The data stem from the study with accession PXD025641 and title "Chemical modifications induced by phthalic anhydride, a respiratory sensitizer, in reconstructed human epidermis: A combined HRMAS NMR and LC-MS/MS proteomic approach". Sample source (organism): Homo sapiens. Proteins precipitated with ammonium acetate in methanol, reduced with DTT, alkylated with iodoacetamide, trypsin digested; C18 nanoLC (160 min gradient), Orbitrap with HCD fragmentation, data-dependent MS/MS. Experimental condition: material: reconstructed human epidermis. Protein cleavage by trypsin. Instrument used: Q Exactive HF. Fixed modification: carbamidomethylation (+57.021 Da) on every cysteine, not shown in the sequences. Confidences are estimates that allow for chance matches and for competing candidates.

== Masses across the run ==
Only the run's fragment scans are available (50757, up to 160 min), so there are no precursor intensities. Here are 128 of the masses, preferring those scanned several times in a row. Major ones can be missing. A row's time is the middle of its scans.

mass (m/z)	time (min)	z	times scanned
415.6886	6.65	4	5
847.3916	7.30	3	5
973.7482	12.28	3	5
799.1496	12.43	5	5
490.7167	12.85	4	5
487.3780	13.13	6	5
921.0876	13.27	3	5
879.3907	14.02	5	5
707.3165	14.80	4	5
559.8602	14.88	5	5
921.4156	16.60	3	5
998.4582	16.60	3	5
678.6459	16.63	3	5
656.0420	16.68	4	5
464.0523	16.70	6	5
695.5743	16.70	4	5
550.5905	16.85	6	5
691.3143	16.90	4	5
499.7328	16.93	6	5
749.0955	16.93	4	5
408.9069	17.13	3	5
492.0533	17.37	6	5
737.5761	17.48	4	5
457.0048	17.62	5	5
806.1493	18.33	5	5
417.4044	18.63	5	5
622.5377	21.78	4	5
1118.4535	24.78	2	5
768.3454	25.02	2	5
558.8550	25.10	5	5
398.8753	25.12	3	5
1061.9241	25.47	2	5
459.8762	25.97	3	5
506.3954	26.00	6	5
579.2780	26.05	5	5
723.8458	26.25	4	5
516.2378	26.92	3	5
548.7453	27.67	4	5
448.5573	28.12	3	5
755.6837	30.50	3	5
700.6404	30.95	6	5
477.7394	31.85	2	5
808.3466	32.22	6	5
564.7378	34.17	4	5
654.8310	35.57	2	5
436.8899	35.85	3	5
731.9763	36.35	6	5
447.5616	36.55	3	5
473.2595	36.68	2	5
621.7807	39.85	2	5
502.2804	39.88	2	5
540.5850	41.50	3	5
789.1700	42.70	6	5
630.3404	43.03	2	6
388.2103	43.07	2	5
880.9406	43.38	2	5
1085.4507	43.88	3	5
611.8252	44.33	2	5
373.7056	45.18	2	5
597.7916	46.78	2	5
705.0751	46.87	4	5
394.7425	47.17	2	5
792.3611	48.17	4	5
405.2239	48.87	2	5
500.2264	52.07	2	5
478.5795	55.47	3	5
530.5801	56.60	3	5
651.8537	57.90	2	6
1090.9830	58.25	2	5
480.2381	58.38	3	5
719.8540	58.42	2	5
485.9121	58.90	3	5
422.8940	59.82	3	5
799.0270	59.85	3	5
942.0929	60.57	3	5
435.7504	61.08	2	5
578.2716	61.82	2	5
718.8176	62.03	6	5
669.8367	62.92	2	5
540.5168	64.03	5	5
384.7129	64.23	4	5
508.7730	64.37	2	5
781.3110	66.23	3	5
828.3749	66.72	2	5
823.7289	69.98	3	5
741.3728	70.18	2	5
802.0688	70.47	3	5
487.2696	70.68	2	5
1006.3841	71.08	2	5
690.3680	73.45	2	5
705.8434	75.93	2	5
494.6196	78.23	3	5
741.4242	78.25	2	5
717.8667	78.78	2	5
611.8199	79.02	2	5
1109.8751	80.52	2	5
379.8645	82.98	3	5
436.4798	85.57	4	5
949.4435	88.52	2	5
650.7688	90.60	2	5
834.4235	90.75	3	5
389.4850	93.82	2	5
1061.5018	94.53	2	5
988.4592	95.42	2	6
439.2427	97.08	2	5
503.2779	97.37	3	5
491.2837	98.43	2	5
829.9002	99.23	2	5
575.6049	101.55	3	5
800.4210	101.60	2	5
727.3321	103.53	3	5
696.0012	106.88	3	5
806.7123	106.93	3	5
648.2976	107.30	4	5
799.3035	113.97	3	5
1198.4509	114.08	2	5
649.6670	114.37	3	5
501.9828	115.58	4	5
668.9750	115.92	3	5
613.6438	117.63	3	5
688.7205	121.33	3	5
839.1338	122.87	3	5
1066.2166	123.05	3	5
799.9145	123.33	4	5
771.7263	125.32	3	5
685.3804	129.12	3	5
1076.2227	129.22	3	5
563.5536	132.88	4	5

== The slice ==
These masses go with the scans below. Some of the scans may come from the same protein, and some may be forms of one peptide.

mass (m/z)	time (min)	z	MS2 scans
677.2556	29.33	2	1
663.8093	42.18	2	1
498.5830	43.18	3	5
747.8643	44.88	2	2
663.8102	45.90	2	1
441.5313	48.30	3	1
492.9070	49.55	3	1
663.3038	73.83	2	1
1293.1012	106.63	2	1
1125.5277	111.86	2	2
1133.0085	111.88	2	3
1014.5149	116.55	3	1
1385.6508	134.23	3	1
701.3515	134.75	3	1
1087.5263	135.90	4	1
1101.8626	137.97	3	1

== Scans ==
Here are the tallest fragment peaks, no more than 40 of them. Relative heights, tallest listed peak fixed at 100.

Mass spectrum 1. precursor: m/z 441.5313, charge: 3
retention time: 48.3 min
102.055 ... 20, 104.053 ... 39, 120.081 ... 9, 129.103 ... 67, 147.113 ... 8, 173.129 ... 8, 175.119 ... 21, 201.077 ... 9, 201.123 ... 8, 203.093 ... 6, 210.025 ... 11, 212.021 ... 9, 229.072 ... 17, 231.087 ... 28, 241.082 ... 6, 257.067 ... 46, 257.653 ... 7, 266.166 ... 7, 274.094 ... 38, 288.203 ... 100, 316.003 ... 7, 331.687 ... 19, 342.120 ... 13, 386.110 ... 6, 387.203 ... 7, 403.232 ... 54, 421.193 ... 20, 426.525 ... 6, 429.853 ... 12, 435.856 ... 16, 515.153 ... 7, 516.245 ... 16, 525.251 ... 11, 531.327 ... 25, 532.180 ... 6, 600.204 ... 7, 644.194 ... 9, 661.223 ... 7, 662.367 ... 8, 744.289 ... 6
Identified fragments: no assignments
Candidate peptides: unidentified

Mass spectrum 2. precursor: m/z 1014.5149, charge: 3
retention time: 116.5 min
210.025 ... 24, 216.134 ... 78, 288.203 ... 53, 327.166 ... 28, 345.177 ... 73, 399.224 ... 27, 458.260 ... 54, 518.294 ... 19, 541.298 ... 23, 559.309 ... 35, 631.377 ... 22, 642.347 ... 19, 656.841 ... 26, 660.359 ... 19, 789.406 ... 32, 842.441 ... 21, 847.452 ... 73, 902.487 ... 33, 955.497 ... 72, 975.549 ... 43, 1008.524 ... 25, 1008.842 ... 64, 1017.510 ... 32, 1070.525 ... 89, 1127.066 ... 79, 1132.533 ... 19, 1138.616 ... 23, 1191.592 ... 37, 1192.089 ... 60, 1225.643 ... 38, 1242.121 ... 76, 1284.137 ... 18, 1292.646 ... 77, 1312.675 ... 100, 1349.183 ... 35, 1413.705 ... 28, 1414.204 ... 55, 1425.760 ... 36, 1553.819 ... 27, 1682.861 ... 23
Identified fragments: 288.203 y2 +LR; 518.294 y4 +TE; 631.377 y5 +I; 847.452 y7 +SE; 975.549 y8 +K; 1138.616 y9 +Y; 1225.643 y10 +S; 1312.675 y11 +S; 656.841 y11(2+); 1425.760 y12 +I; 1553.819 y13 +Q; 1682.861 y14 +E; 955.497 y16(2+) +NI; 1070.525 y18(2+) +DN(deam); 1127.066 y19(2+) +I; 1191.592 y20(2+) +E; 1242.121 y21(2+) +T; 1292.646 y22(2+) +T; 1349.183 y23(2+) +L; 1413.705 y24(2+) +E; 216.134 b2 +SK; 345.177 b3 +E; 458.260 b4 +L; 559.309 b5 +T; 660.359 b6 +T; 789.406 b7 +E; 902.487 b8 +I; 1017.510 b9 +D; 1132.533 b10 +N(deam); 327.166 b3-18; 541.298 b5-18; 642.347 b6-18; 1008.842 prec-17(3+); 1192.089 y20(2+) 13C; 1414.204 y24(2+) 13C
Candidate peptides:
* SKELTTEIDN(deam)NIEQISSYKSEITELR (prob. 98%)
From: Keratin, type I cytoskeletal 10 (KRT10, P13645) (or a close relative)

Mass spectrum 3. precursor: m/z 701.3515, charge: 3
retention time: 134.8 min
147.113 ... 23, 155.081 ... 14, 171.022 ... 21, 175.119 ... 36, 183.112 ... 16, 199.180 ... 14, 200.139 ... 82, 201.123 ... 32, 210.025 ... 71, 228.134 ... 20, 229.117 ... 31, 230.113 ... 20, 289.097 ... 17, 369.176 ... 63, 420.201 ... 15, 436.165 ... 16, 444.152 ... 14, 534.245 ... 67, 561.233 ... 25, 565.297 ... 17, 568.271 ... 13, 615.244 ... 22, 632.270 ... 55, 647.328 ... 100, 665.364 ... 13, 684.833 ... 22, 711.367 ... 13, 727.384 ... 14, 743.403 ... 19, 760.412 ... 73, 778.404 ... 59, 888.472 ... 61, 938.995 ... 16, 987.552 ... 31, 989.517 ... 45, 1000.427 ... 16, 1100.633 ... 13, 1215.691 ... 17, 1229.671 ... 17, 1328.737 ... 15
Identified fragments: 175.119 y1 +R; 420.201 y3 +NM; 534.245 y4 +N; 647.328 y5 +L; 760.412 y6 +L; 888.472 y7 +Q; 989.517 y8 +T; 229.117 b2 +VE; 561.233 b5 +M(ox)NA; 632.270 b6 +A; 568.271 b6-64; 615.244 b6-17; 201.123 a2; 155.081 PG internal; 200.139 LN-28 internal; 228.134 LN internal; 230.113 TQ internal; 369.176 PGVD internal
Candidate peptides:
* VEM(ox)NAAPGVDLTQLLNNMR (prob. 99%)
From: Keratin, type I cytoskeletal 10 (KRT10, P13645) (or a close relative)

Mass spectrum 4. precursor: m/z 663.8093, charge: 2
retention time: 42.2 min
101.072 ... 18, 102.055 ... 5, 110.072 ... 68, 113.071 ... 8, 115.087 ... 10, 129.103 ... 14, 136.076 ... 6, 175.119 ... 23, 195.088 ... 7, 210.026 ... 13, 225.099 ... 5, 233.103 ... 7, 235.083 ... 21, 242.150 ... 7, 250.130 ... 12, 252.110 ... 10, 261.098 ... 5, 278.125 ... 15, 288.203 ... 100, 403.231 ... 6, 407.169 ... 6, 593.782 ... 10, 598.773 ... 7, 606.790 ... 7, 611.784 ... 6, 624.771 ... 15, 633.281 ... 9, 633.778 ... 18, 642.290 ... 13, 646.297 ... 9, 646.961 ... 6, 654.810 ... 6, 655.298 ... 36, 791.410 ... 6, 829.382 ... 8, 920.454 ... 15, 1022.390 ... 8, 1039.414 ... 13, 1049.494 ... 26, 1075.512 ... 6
Identified fragments: 175.119 y1 +R; 288.203 y2 +L; 403.231 y3 +D; 791.410 y6 +EMK; 920.454 y7 +E; 1049.494 y8 +E; 593.782 y9(2+) +H; 278.125 b2 +(+26)-NH; 407.169 b3 +E; 1039.414 b8; 261.098 b2-17; 1022.390 b8-17; 113.071 a1; 250.130 a2; 654.810 prec-18(2+); 655.298 prec-17(2+); 102.055 imm E; 110.072 imm H
Candidate peptides:
* (+26)-NHEEEMKDLR (prob. 85%)
From: Keratin, type I cytoskeletal 10 (KRT10, P13645) (or a close relative)

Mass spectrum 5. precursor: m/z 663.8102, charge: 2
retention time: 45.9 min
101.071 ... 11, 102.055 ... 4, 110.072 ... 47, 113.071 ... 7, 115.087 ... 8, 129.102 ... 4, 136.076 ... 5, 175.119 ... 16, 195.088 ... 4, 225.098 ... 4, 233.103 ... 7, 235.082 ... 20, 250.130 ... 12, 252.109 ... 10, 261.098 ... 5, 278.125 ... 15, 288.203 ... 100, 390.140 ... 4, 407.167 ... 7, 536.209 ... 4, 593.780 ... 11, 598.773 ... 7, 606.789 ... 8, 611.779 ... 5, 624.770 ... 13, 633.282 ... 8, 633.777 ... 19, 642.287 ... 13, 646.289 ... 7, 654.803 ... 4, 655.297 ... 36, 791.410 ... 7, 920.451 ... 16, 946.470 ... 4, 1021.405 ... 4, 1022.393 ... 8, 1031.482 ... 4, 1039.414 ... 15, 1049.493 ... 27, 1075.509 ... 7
Same precursor as scan 4, but 4 min later. The peaks in common include scan 4's b3, b8, y1, y2, y6, y7, y8 and y9(2+).
Identified fragments: 175.119 y1 +R; 288.203 y2 +L; 791.410 y6; 920.451 y7 +E; 1049.493 y8 +E; 593.780 y9(2+) +H; 278.125 b2 +(+26)-NH; 407.167 b3 +E; 536.209 b4 +E; 1039.414 b8; 1031.482 y8-18; 261.098 b2-17; 390.140 b3-17; 1021.405 b8-18; 1022.393 b8-17; 113.071 a1; 250.130 a2; 654.803 prec-18(2+); 655.297 prec-17(2+); 102.055 imm E; 110.072 imm H
Candidate peptides:
* (+26)-NHEEEMKDLR (prob. 80%)
From: Keratin, type I cytoskeletal 10 (KRT10, P13645) (or a close relative), if the peptide is right

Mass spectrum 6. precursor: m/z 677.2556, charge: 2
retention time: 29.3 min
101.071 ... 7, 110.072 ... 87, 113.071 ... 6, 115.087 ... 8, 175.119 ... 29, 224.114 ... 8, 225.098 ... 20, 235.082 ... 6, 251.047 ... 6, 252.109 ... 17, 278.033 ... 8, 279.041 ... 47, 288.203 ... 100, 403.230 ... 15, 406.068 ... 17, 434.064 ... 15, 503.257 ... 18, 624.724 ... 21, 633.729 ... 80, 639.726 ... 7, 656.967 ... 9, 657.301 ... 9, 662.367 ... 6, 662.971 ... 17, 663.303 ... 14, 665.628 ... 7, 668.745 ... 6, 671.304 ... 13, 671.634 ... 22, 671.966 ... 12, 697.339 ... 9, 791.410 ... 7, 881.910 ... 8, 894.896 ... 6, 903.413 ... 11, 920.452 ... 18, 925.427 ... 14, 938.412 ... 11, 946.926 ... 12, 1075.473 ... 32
Compared with scan 4, this peptide measures about 26.89 Da heavier. The peaks in common include scan 4's y1, y2, y3, y6 and y7. Shifted by that mass: that scan's b3 to 434.064.
Identified fragments: 175.119 y1 +R; 288.203 y2 +L; 403.230 y3 +D; 662.367 y5 +MK; 791.410 y6 +E; 920.452 y7 +E; 252.109 b2 +NH; 434.064 b3 +E(fe); 235.082 b2-17; 224.114 a2; 406.068 a3; 668.745 prec-17(2+); 110.072 imm H
Candidate peptides:
* NHEEEMKDLR with an iron(III) ion in place of three protons (+52.911 Da) (unlocalised) (prob. 90%)
From: Keratin, type I cytoskeletal 10 (KRT10, P13645) (or a close relative)

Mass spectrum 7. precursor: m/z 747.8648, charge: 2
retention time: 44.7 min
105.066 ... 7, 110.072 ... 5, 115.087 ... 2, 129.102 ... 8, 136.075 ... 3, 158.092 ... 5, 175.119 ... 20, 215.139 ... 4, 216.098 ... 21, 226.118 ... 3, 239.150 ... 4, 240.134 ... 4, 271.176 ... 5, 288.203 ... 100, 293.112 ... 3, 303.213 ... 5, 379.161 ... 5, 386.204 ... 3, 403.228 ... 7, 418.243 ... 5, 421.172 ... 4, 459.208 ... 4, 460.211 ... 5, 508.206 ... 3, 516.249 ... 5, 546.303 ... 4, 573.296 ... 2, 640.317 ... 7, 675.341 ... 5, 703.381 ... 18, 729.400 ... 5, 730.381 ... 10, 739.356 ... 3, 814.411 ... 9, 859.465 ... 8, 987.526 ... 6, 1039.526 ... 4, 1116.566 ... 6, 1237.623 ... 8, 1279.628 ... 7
Identified fragments: 303.213 y2 +RK; 418.243 y3 +N(deam); 546.303 y4 +Q; 675.341 y5 +E; 859.465 y7 +LA; 987.526 y8 +Q; 1116.566 y9 +E; 1279.628 y10 +Y; 640.317 y10(2+); 216.098 b2 +SQ; 379.161 b3 +Y; 508.206 b4 +E; 129.102 y1-18; 739.356 prec-17(2+); 421.172 QYE internal; 136.075 imm Y
Candidate peptides:
* SQYEQLAEQN(deam)RK (prob. 95%)
From: Keratin, type I cytoskeletal 10 (KRT10, P13645) (or a close relative)

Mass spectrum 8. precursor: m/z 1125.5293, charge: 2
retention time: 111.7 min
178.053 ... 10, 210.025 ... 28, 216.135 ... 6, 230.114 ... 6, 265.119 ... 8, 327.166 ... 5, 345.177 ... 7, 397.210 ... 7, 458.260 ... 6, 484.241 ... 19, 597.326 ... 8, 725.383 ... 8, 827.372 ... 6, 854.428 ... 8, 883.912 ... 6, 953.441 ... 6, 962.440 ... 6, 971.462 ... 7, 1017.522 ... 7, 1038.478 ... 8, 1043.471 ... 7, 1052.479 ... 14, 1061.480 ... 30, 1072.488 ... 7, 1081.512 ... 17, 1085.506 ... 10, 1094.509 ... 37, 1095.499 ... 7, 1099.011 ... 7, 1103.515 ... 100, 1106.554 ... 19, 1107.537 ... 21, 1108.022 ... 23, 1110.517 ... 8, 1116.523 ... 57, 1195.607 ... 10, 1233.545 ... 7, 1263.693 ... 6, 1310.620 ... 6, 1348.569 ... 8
Against scan 2, the neutral mass is about 791.48 Da lighter. The peaks in common include scan 2's b2, b3 and b4. Moved by the same mass, divided by the ion's charge: scan 2's y23(2+) to 953.441 (y16(2+) here).
Identified fragments: 397.210 y3 +SYK; 484.241 y4 +S; 597.326 y5 +I; 725.383 y6 +Q; 854.428 y7 +E; 1195.607 y10 +NNI; 1348.569 y11 +D(k); 953.441 y16(2+); 216.135 b2 +SK; 345.177 b3 +E; 458.260 b4 +L; 827.372 b14(2+); 883.912 b15(2+) +I; 1052.479 b18(2+) +SSY; 327.166 b3-18; 962.440 b17-17(2+); 1043.471 b18-18(2+); 1116.523 prec-18(2+)
Candidate peptides:
* SKELTTEIDNNIEQISSYK and a potassium ion in place of a proton (+37.956 Da), position not fixed by the fragments (prob. 90%)
From: Keratin, type I cytoskeletal 10 (KRT10, P13645) (or a close relative)

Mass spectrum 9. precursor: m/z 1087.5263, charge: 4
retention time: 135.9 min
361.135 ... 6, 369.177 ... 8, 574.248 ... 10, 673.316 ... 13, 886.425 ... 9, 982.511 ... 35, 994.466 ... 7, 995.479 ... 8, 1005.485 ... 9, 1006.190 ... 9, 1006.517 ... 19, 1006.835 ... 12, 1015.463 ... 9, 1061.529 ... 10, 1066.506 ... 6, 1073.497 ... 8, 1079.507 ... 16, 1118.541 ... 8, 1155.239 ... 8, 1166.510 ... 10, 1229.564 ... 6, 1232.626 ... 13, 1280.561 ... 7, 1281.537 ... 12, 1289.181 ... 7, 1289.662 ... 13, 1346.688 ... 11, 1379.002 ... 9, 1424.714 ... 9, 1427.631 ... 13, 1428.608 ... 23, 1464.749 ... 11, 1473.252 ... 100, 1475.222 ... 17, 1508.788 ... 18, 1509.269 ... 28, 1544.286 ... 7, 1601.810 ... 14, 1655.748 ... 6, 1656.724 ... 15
Identified fragments: 1061.529 y17(2+); 1232.626 y20(2+) +TQL; 1289.181 y21(2+) +L; 1346.688 y22(2+) +D; 1424.714 y24(2+) +GV; 1473.252 y25(2+) +P; 982.511 y25(3+); 1508.788 y26(2+) +A; 1006.190 y26(3+); 1544.286 y27(2+) +A; 574.248 b6; 673.316 b7 +V; 886.425 b9 +NV; 1015.463 b10 +E; 1655.748 b17; 1464.749 y25-17(2+); 361.135 STGD internal; 369.177 PGVD internal; 1006.517 y26(3+) 13C
Candidate peptides:
* NVSTGDVNVEMNAAPGVDLTQLLNNMRSQYEQLAEQNRK (prob. 90%)
From: Keratin, type I cytoskeletal 10 (KRT10, P13645) (or a close relative)

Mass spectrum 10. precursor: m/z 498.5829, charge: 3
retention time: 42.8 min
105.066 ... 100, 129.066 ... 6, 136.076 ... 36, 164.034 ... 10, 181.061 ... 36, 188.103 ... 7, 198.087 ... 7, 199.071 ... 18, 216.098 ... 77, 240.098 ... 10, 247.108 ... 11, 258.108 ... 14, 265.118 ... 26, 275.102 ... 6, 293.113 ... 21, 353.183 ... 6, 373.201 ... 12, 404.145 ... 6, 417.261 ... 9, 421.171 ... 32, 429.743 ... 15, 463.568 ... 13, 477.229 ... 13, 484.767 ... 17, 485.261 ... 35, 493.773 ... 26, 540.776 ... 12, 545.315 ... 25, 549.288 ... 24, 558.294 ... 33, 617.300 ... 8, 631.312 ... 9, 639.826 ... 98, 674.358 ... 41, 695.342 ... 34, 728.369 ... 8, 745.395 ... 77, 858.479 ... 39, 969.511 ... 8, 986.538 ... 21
Relative to scan 7, the neutral mass is about 0.99 Da lighter. The peaks in common include scan 7's b2. Shifted by that mass: scan 7's y3 to 417.261, y4 to 545.315, y5 to 674.358, y7 to 858.479, y8 to 986.538.
Identified fragments: 417.261 y3 +NRK; 545.315 y4 +Q; 674.358 y5 +E; 745.395 y6 +A; 373.201 y6(2+); 858.479 y7 +L; 429.743 y7(2+); 986.538 y8 +Q; 493.773 y8(2+); 558.294 y9(2+) +E; 639.826 y10(2+) +Y; 216.098 b2 +SQ; 728.369 y6-17; 969.511 y8-17; 484.767 y8-18(2+); 485.261 y8-17(2+); 549.288 y9-18(2+); 631.312 y10-17(2+); 695.342 y11-17(2+); 198.087 b2-18; 199.071 b2-17; 188.103 a2; 240.098 EQ-18 internal; 258.108 EQ internal; 265.118 YE-28 internal; 275.102 YE-18 internal; 293.113 YE internal; 421.171 QYE internal; 136.076 imm Y
Candidate peptides:
* SQYEQLAEQNRK (prob. 99%)
From: Keratin, type I cytoskeletal 10 (KRT10, P13645) (or a close relative)

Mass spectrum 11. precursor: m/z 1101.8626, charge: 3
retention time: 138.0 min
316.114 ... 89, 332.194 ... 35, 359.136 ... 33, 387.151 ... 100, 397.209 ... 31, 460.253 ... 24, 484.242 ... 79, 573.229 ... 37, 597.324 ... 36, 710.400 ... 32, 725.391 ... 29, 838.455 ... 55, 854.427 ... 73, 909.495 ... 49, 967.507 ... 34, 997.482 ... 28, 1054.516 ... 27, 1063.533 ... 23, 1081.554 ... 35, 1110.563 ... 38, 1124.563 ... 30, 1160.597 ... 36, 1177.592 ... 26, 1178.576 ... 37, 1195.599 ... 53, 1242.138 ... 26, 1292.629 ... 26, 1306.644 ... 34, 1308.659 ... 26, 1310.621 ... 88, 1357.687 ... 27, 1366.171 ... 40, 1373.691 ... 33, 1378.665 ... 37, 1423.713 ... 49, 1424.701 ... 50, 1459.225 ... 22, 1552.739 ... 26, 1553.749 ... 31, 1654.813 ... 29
Against scan 8, the neutral mass is about 1053.52 Da heavier. The peaks in common include scan 8's y3, y4, y5, y6, y7 and y10.
Identified fragments: 397.209 y3 +SYK; 484.242 y4 +S; 597.324 y5 +I; 725.391 y6 +Q; 854.427 y7 +E; 967.507 y8 +I; 1081.554 y9 +N; 1195.599 y10 +N; 1310.621 y11 +D; 1423.713 y12 +I; 1552.739 y13 +E; 1292.629 y22(2+); 1366.171 y23(2+) +F; 1459.225 y24(2+) +W; 316.114 b3 +DAE; 387.151 b4 +A; 573.229 b5 +W; 997.482 b17(2+); 1063.533 y9-18; 1177.592 y10-18; 1178.576 y10-17; 1054.516 y18-17(2+); 1553.749 y13 13C
Candidate peptides:
* DAEAWFN(deam)EKSKELTTEIDNNIEQISSYK (prob. 55%)
From: Keratin, type I cytoskeletal 10 (KRT10, P13645) (or a close relative), if the peptide is right

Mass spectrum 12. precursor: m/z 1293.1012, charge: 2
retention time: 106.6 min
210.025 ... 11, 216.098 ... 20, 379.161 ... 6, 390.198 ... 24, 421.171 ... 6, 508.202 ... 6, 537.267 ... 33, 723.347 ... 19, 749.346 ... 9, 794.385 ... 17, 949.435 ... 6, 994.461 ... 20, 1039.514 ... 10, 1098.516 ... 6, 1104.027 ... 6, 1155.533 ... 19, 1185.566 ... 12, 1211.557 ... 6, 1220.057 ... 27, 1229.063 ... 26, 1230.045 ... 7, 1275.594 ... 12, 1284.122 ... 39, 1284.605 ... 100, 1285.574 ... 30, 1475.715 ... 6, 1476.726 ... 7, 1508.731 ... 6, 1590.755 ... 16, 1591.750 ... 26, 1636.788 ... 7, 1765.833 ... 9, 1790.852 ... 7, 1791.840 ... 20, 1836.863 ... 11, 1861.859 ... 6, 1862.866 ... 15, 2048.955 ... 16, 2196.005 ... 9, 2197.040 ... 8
Relative to scan 7, the neutral mass is about 1090.47 Da heavier. The peaks in common include scan 7's b2, b3 and b4. Shifted by that mass, divided by the ion's charge: scan 7's y3 to 1508.731 (y12 here), y4 to 1636.788 (y13 here), y5 to 1765.833 (y14 here), y10(2+) to 1185.566 (y19(2+) here).
Identified fragments: 390.198 y3 +NEK; 537.267 y4 +F; 723.347 y5 +W; 794.385 y6 +A; 994.461 y8 +AE; 1508.731 y12; 1636.788 y13 +Q; 1765.833 y14 +E; 1836.863 y15 +A; 1039.514 y17(2+) +QL; 1104.027 y18(2+) +E; 1185.566 y19(2+) +Y; 216.098 b2 +SQ; 379.161 b3 +Y; 508.202 b4 +E; 749.346 b6 +QL; 949.435 b8 +AE; 1476.726 b12; 1591.750 b13 +D; 1791.840 b15 +AE; 1862.866 b16 +A; 2048.955 b17 +W; 2196.005 b18 +F; 1098.516 b18(2+); 1155.533 b19(2+) +N; 1220.057 b20(2+) +E; 1211.557 b20-17(2+); 1284.122 prec-18(2+); 1284.605 prec-17(2+); 421.171 QYE internal
Candidate peptides:
* SQYEQLAEQN(deam)RKDAEAWFNEK (prob. 80%)
From: Keratin, type I cytoskeletal 10 (KRT10, P13645) (or a close relative), if the peptide is right

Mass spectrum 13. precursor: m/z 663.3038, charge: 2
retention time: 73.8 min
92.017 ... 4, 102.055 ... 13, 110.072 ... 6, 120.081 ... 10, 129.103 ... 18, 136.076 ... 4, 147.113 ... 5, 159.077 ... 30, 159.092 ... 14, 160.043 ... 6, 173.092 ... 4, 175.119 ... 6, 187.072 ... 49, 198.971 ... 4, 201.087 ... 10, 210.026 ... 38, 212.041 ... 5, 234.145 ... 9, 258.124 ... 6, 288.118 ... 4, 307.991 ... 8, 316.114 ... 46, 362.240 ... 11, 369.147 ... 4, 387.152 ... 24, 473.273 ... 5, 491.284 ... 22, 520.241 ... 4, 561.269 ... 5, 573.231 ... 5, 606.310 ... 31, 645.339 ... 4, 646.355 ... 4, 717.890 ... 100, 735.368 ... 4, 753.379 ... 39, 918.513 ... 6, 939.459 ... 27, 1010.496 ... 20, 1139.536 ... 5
Identified fragments: 147.113 y1 +K; 234.145 y2 +S; 362.240 y3 +K; 491.284 y4 +E; 606.310 y5 +N(deam); 753.379 y6 +F; 939.459 y7 +W; 1010.496 y8 +A; 1139.536 y9 +E; 187.072 b2 +DA; 316.114 b3 +E; 387.152 b4 +A; 573.231 b5 +W; 129.103 y1-18; 473.273 y4-18; 735.368 y6-18; 561.269 y9-18(2+); 159.077 a2; 288.118 a3; 173.092 AE-28 internal; 201.087 AE internal; 258.124 AW internal; 520.241 FN(deam)EK internal; 102.055 imm E; 120.081 imm F; 159.092 imm W
Candidate peptides:
* DAEAWFN(deam)EKSK (prob. 99%)
From: Keratin, type I cytoskeletal 10 (KRT10, P13645) (or a close relative)

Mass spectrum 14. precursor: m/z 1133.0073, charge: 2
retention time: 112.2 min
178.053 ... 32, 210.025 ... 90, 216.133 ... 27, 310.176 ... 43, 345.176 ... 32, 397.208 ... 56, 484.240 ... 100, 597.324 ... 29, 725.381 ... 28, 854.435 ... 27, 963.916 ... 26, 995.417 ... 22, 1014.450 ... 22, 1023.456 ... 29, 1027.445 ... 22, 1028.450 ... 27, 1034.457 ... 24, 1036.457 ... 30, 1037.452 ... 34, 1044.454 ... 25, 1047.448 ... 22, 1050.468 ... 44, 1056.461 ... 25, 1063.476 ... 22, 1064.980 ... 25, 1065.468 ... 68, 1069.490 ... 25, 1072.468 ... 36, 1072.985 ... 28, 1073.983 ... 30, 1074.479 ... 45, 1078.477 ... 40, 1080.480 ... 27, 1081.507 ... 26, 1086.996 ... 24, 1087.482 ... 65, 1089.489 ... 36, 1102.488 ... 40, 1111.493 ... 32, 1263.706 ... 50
Relative to scan 8, the neutral mass is about 14.96 Da heavier. The peaks in common include scan 8's b2, b3, y3, y4, y5 and y6.
Identified fragments: 310.176 y2 +YK; 397.208 y3 +S; 484.240 y4 +S; 597.324 y5 +I; 725.381 y6 +Q; 1089.489 y18(2+); 216.133 b2 +SK; 345.176 b3 +E; 1080.480 y18-18(2+)
Candidate peptides:
* SKELTTEIDNNIEQISSYK and an iron(III) ion in place of three protons (+52.911 Da), position not fixed by the fragments (prob. 90%)
From: Keratin, type I cytoskeletal 10 (KRT10, P13645) (or a close relative)

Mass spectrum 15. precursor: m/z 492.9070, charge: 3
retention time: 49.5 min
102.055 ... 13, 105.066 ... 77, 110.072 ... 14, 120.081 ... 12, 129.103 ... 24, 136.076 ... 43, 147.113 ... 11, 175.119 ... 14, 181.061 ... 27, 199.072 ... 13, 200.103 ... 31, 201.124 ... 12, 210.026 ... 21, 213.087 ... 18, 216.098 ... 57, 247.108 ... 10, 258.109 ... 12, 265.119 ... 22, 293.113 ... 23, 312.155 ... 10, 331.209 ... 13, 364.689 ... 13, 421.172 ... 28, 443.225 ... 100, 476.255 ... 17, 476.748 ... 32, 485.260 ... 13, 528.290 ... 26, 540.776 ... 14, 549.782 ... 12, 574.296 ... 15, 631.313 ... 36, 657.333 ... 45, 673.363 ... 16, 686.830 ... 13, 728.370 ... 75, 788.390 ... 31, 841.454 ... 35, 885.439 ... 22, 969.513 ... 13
Relative to scan 10, this peptide measures about 17.03 Da lighter. Shared peaks include scan 10's b2. Shifted by that mass, divided by the ion's charge: that scan's y4 to 528.290, y5 to 657.333, y6 to 728.370, y6(2+) to 364.689, y7 to 841.454.
Identified fragments: 147.113 y1 +K; 528.290 y4 +QN(-nh3)R; 657.333 y5 +E; 728.370 y6 +A; 364.689 y6(2+); 841.454 y7 +L; 969.513 y8 +Q; 485.260 y8(2+); 549.782 y9(2+) +E; 631.313 y10(2+) +Y; 216.098 b2 +SQ; 129.103 y1-18; 476.255 y8-18(2+); 476.748 y8-17(2+); 540.776 y9-18(2+); 686.830 y11-17(2+); 199.072 b2-17; 258.109 EQ internal; 265.119 YE-28 internal; 293.113 YE internal; 421.172 QYE internal; 102.055 imm E; 136.076 imm Y
Candidate peptides:
* SQYEQLAEQN(-nh3)RK (prob. 55%)
* SQYEQLAEQ(-nh3)NRK (prob. 20%)
From: Keratin, type I cytoskeletal 10 (KRT10, P13645) (or a close relative), if the peptide is right

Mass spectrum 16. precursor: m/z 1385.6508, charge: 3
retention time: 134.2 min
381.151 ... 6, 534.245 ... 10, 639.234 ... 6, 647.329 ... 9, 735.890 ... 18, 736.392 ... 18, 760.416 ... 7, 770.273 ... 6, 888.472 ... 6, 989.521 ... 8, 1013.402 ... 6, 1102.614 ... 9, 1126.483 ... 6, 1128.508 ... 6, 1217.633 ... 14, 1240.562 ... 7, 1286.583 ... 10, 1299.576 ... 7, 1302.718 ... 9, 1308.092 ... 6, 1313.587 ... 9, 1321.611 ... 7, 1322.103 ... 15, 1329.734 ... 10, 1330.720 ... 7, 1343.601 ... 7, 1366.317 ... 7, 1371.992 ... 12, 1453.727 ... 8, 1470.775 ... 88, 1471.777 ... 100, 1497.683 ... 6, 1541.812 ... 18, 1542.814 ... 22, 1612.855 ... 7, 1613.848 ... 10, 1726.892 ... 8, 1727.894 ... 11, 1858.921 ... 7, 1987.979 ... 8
Identified fragments: 534.245 y4; 647.329 y5 +L; 760.416 y6 +L; 888.472 y7 +Q; 989.521 y8 +T; 1102.614 y9 +L; 1217.633 y10 +D; 1470.775 y13 +PGV; 735.890 y13(2+); 1541.812 y14 +A; 1612.855 y15 +A; 1726.892 y16 +N; 381.151 b3 +NHE; 639.234 b5 +EE; 770.273 b6 +M; 1013.402 b8 +KD; 1126.483 b9 +L; 736.392 y13(2+) 13C; 1471.777 y13 13C; 1542.814 y14 13C; 1613.848 y15 13C; 1727.894 y16 13C
Candidate peptides:
* NHEEEMKDLR(cit)NVSTGDVNVEMNAAPGVDLTQLLNNMR (prob. 35%)
From: Keratin, type I cytoskeletal 10 (KRT10, P13645) (or a close relative), if the peptide is right

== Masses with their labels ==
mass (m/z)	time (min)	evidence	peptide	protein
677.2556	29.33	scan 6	NHEEEMKDLR with an iron(III) ion in place of three protons (+52.911 Da); the site is not settled	KRT10 (or a close relative)
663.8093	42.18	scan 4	(+26)-NHEEEMKDLR	KRT10 (or a close relative)
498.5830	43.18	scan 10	SQYEQLAEQNRK	KRT10 (or a close relative)
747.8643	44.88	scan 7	SQYEQLAEQN(deam)RK	KRT10 (or a close relative)
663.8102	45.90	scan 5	(+26)-NHEEEMKDLR (uncertain)	KRT10 (or a close relative), if the peptide is right
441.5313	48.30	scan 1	unlabelled	-
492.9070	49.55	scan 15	SQYEQLAEQN(-nh3)RK (uncertain)	KRT10 (or a close relative), if the peptide is right
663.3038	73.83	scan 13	DAEAWFN(deam)EKSK	KRT10 (or a close relative)
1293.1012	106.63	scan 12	SQYEQLAEQN(deam)RKDAEAWFNEK (uncertain)	KRT10 (or a close relative), if the peptide is right
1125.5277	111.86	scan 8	SKELTTEIDNNIEQISSYK plus a potassium ion in place of a proton (+37.956 Da), site not determined	KRT10 (or a close relative)
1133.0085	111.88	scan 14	SKELTTEIDNNIEQISSYK + an iron(III) ion in place of three protons (+52.911 Da) (site open)	KRT10 (or a close relative)
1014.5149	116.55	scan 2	SKELTTEIDN(deam)NIEQISSYKSEITELR	KRT10 (or a close relative)
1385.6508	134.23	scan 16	NHEEEMKDLR(cit)NVSTGDVNVEMNAAPGVDLTQLLNNMR (only a guess)	KRT10 (or a close relative), if the peptide is right
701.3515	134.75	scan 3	VEM(ox)NAAPGVDLTQLLNNMR	KRT10 (or a close relative)
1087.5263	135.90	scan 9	NVSTGDVNVEMNAAPGVDLTQLLNNMRSQYEQLAEQNRK	KRT10 (or a close relative)
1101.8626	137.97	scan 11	DAEAWFN(deam)EKSKELTTEIDNNIEQISSYK (uncertain)	KRT10 (or a close relative), if the peptide is right

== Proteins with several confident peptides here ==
- Scans 2, 3, 4, 6, 7, 8, 9, 10, 13 and 14: 7 peptides of Keratin, type I cytoskeletal 10 (KRT10, P13645). These scans cover residues 286-369 of its 584 residues. Scans 5, 11, 12, 15 and 16 may belong here too.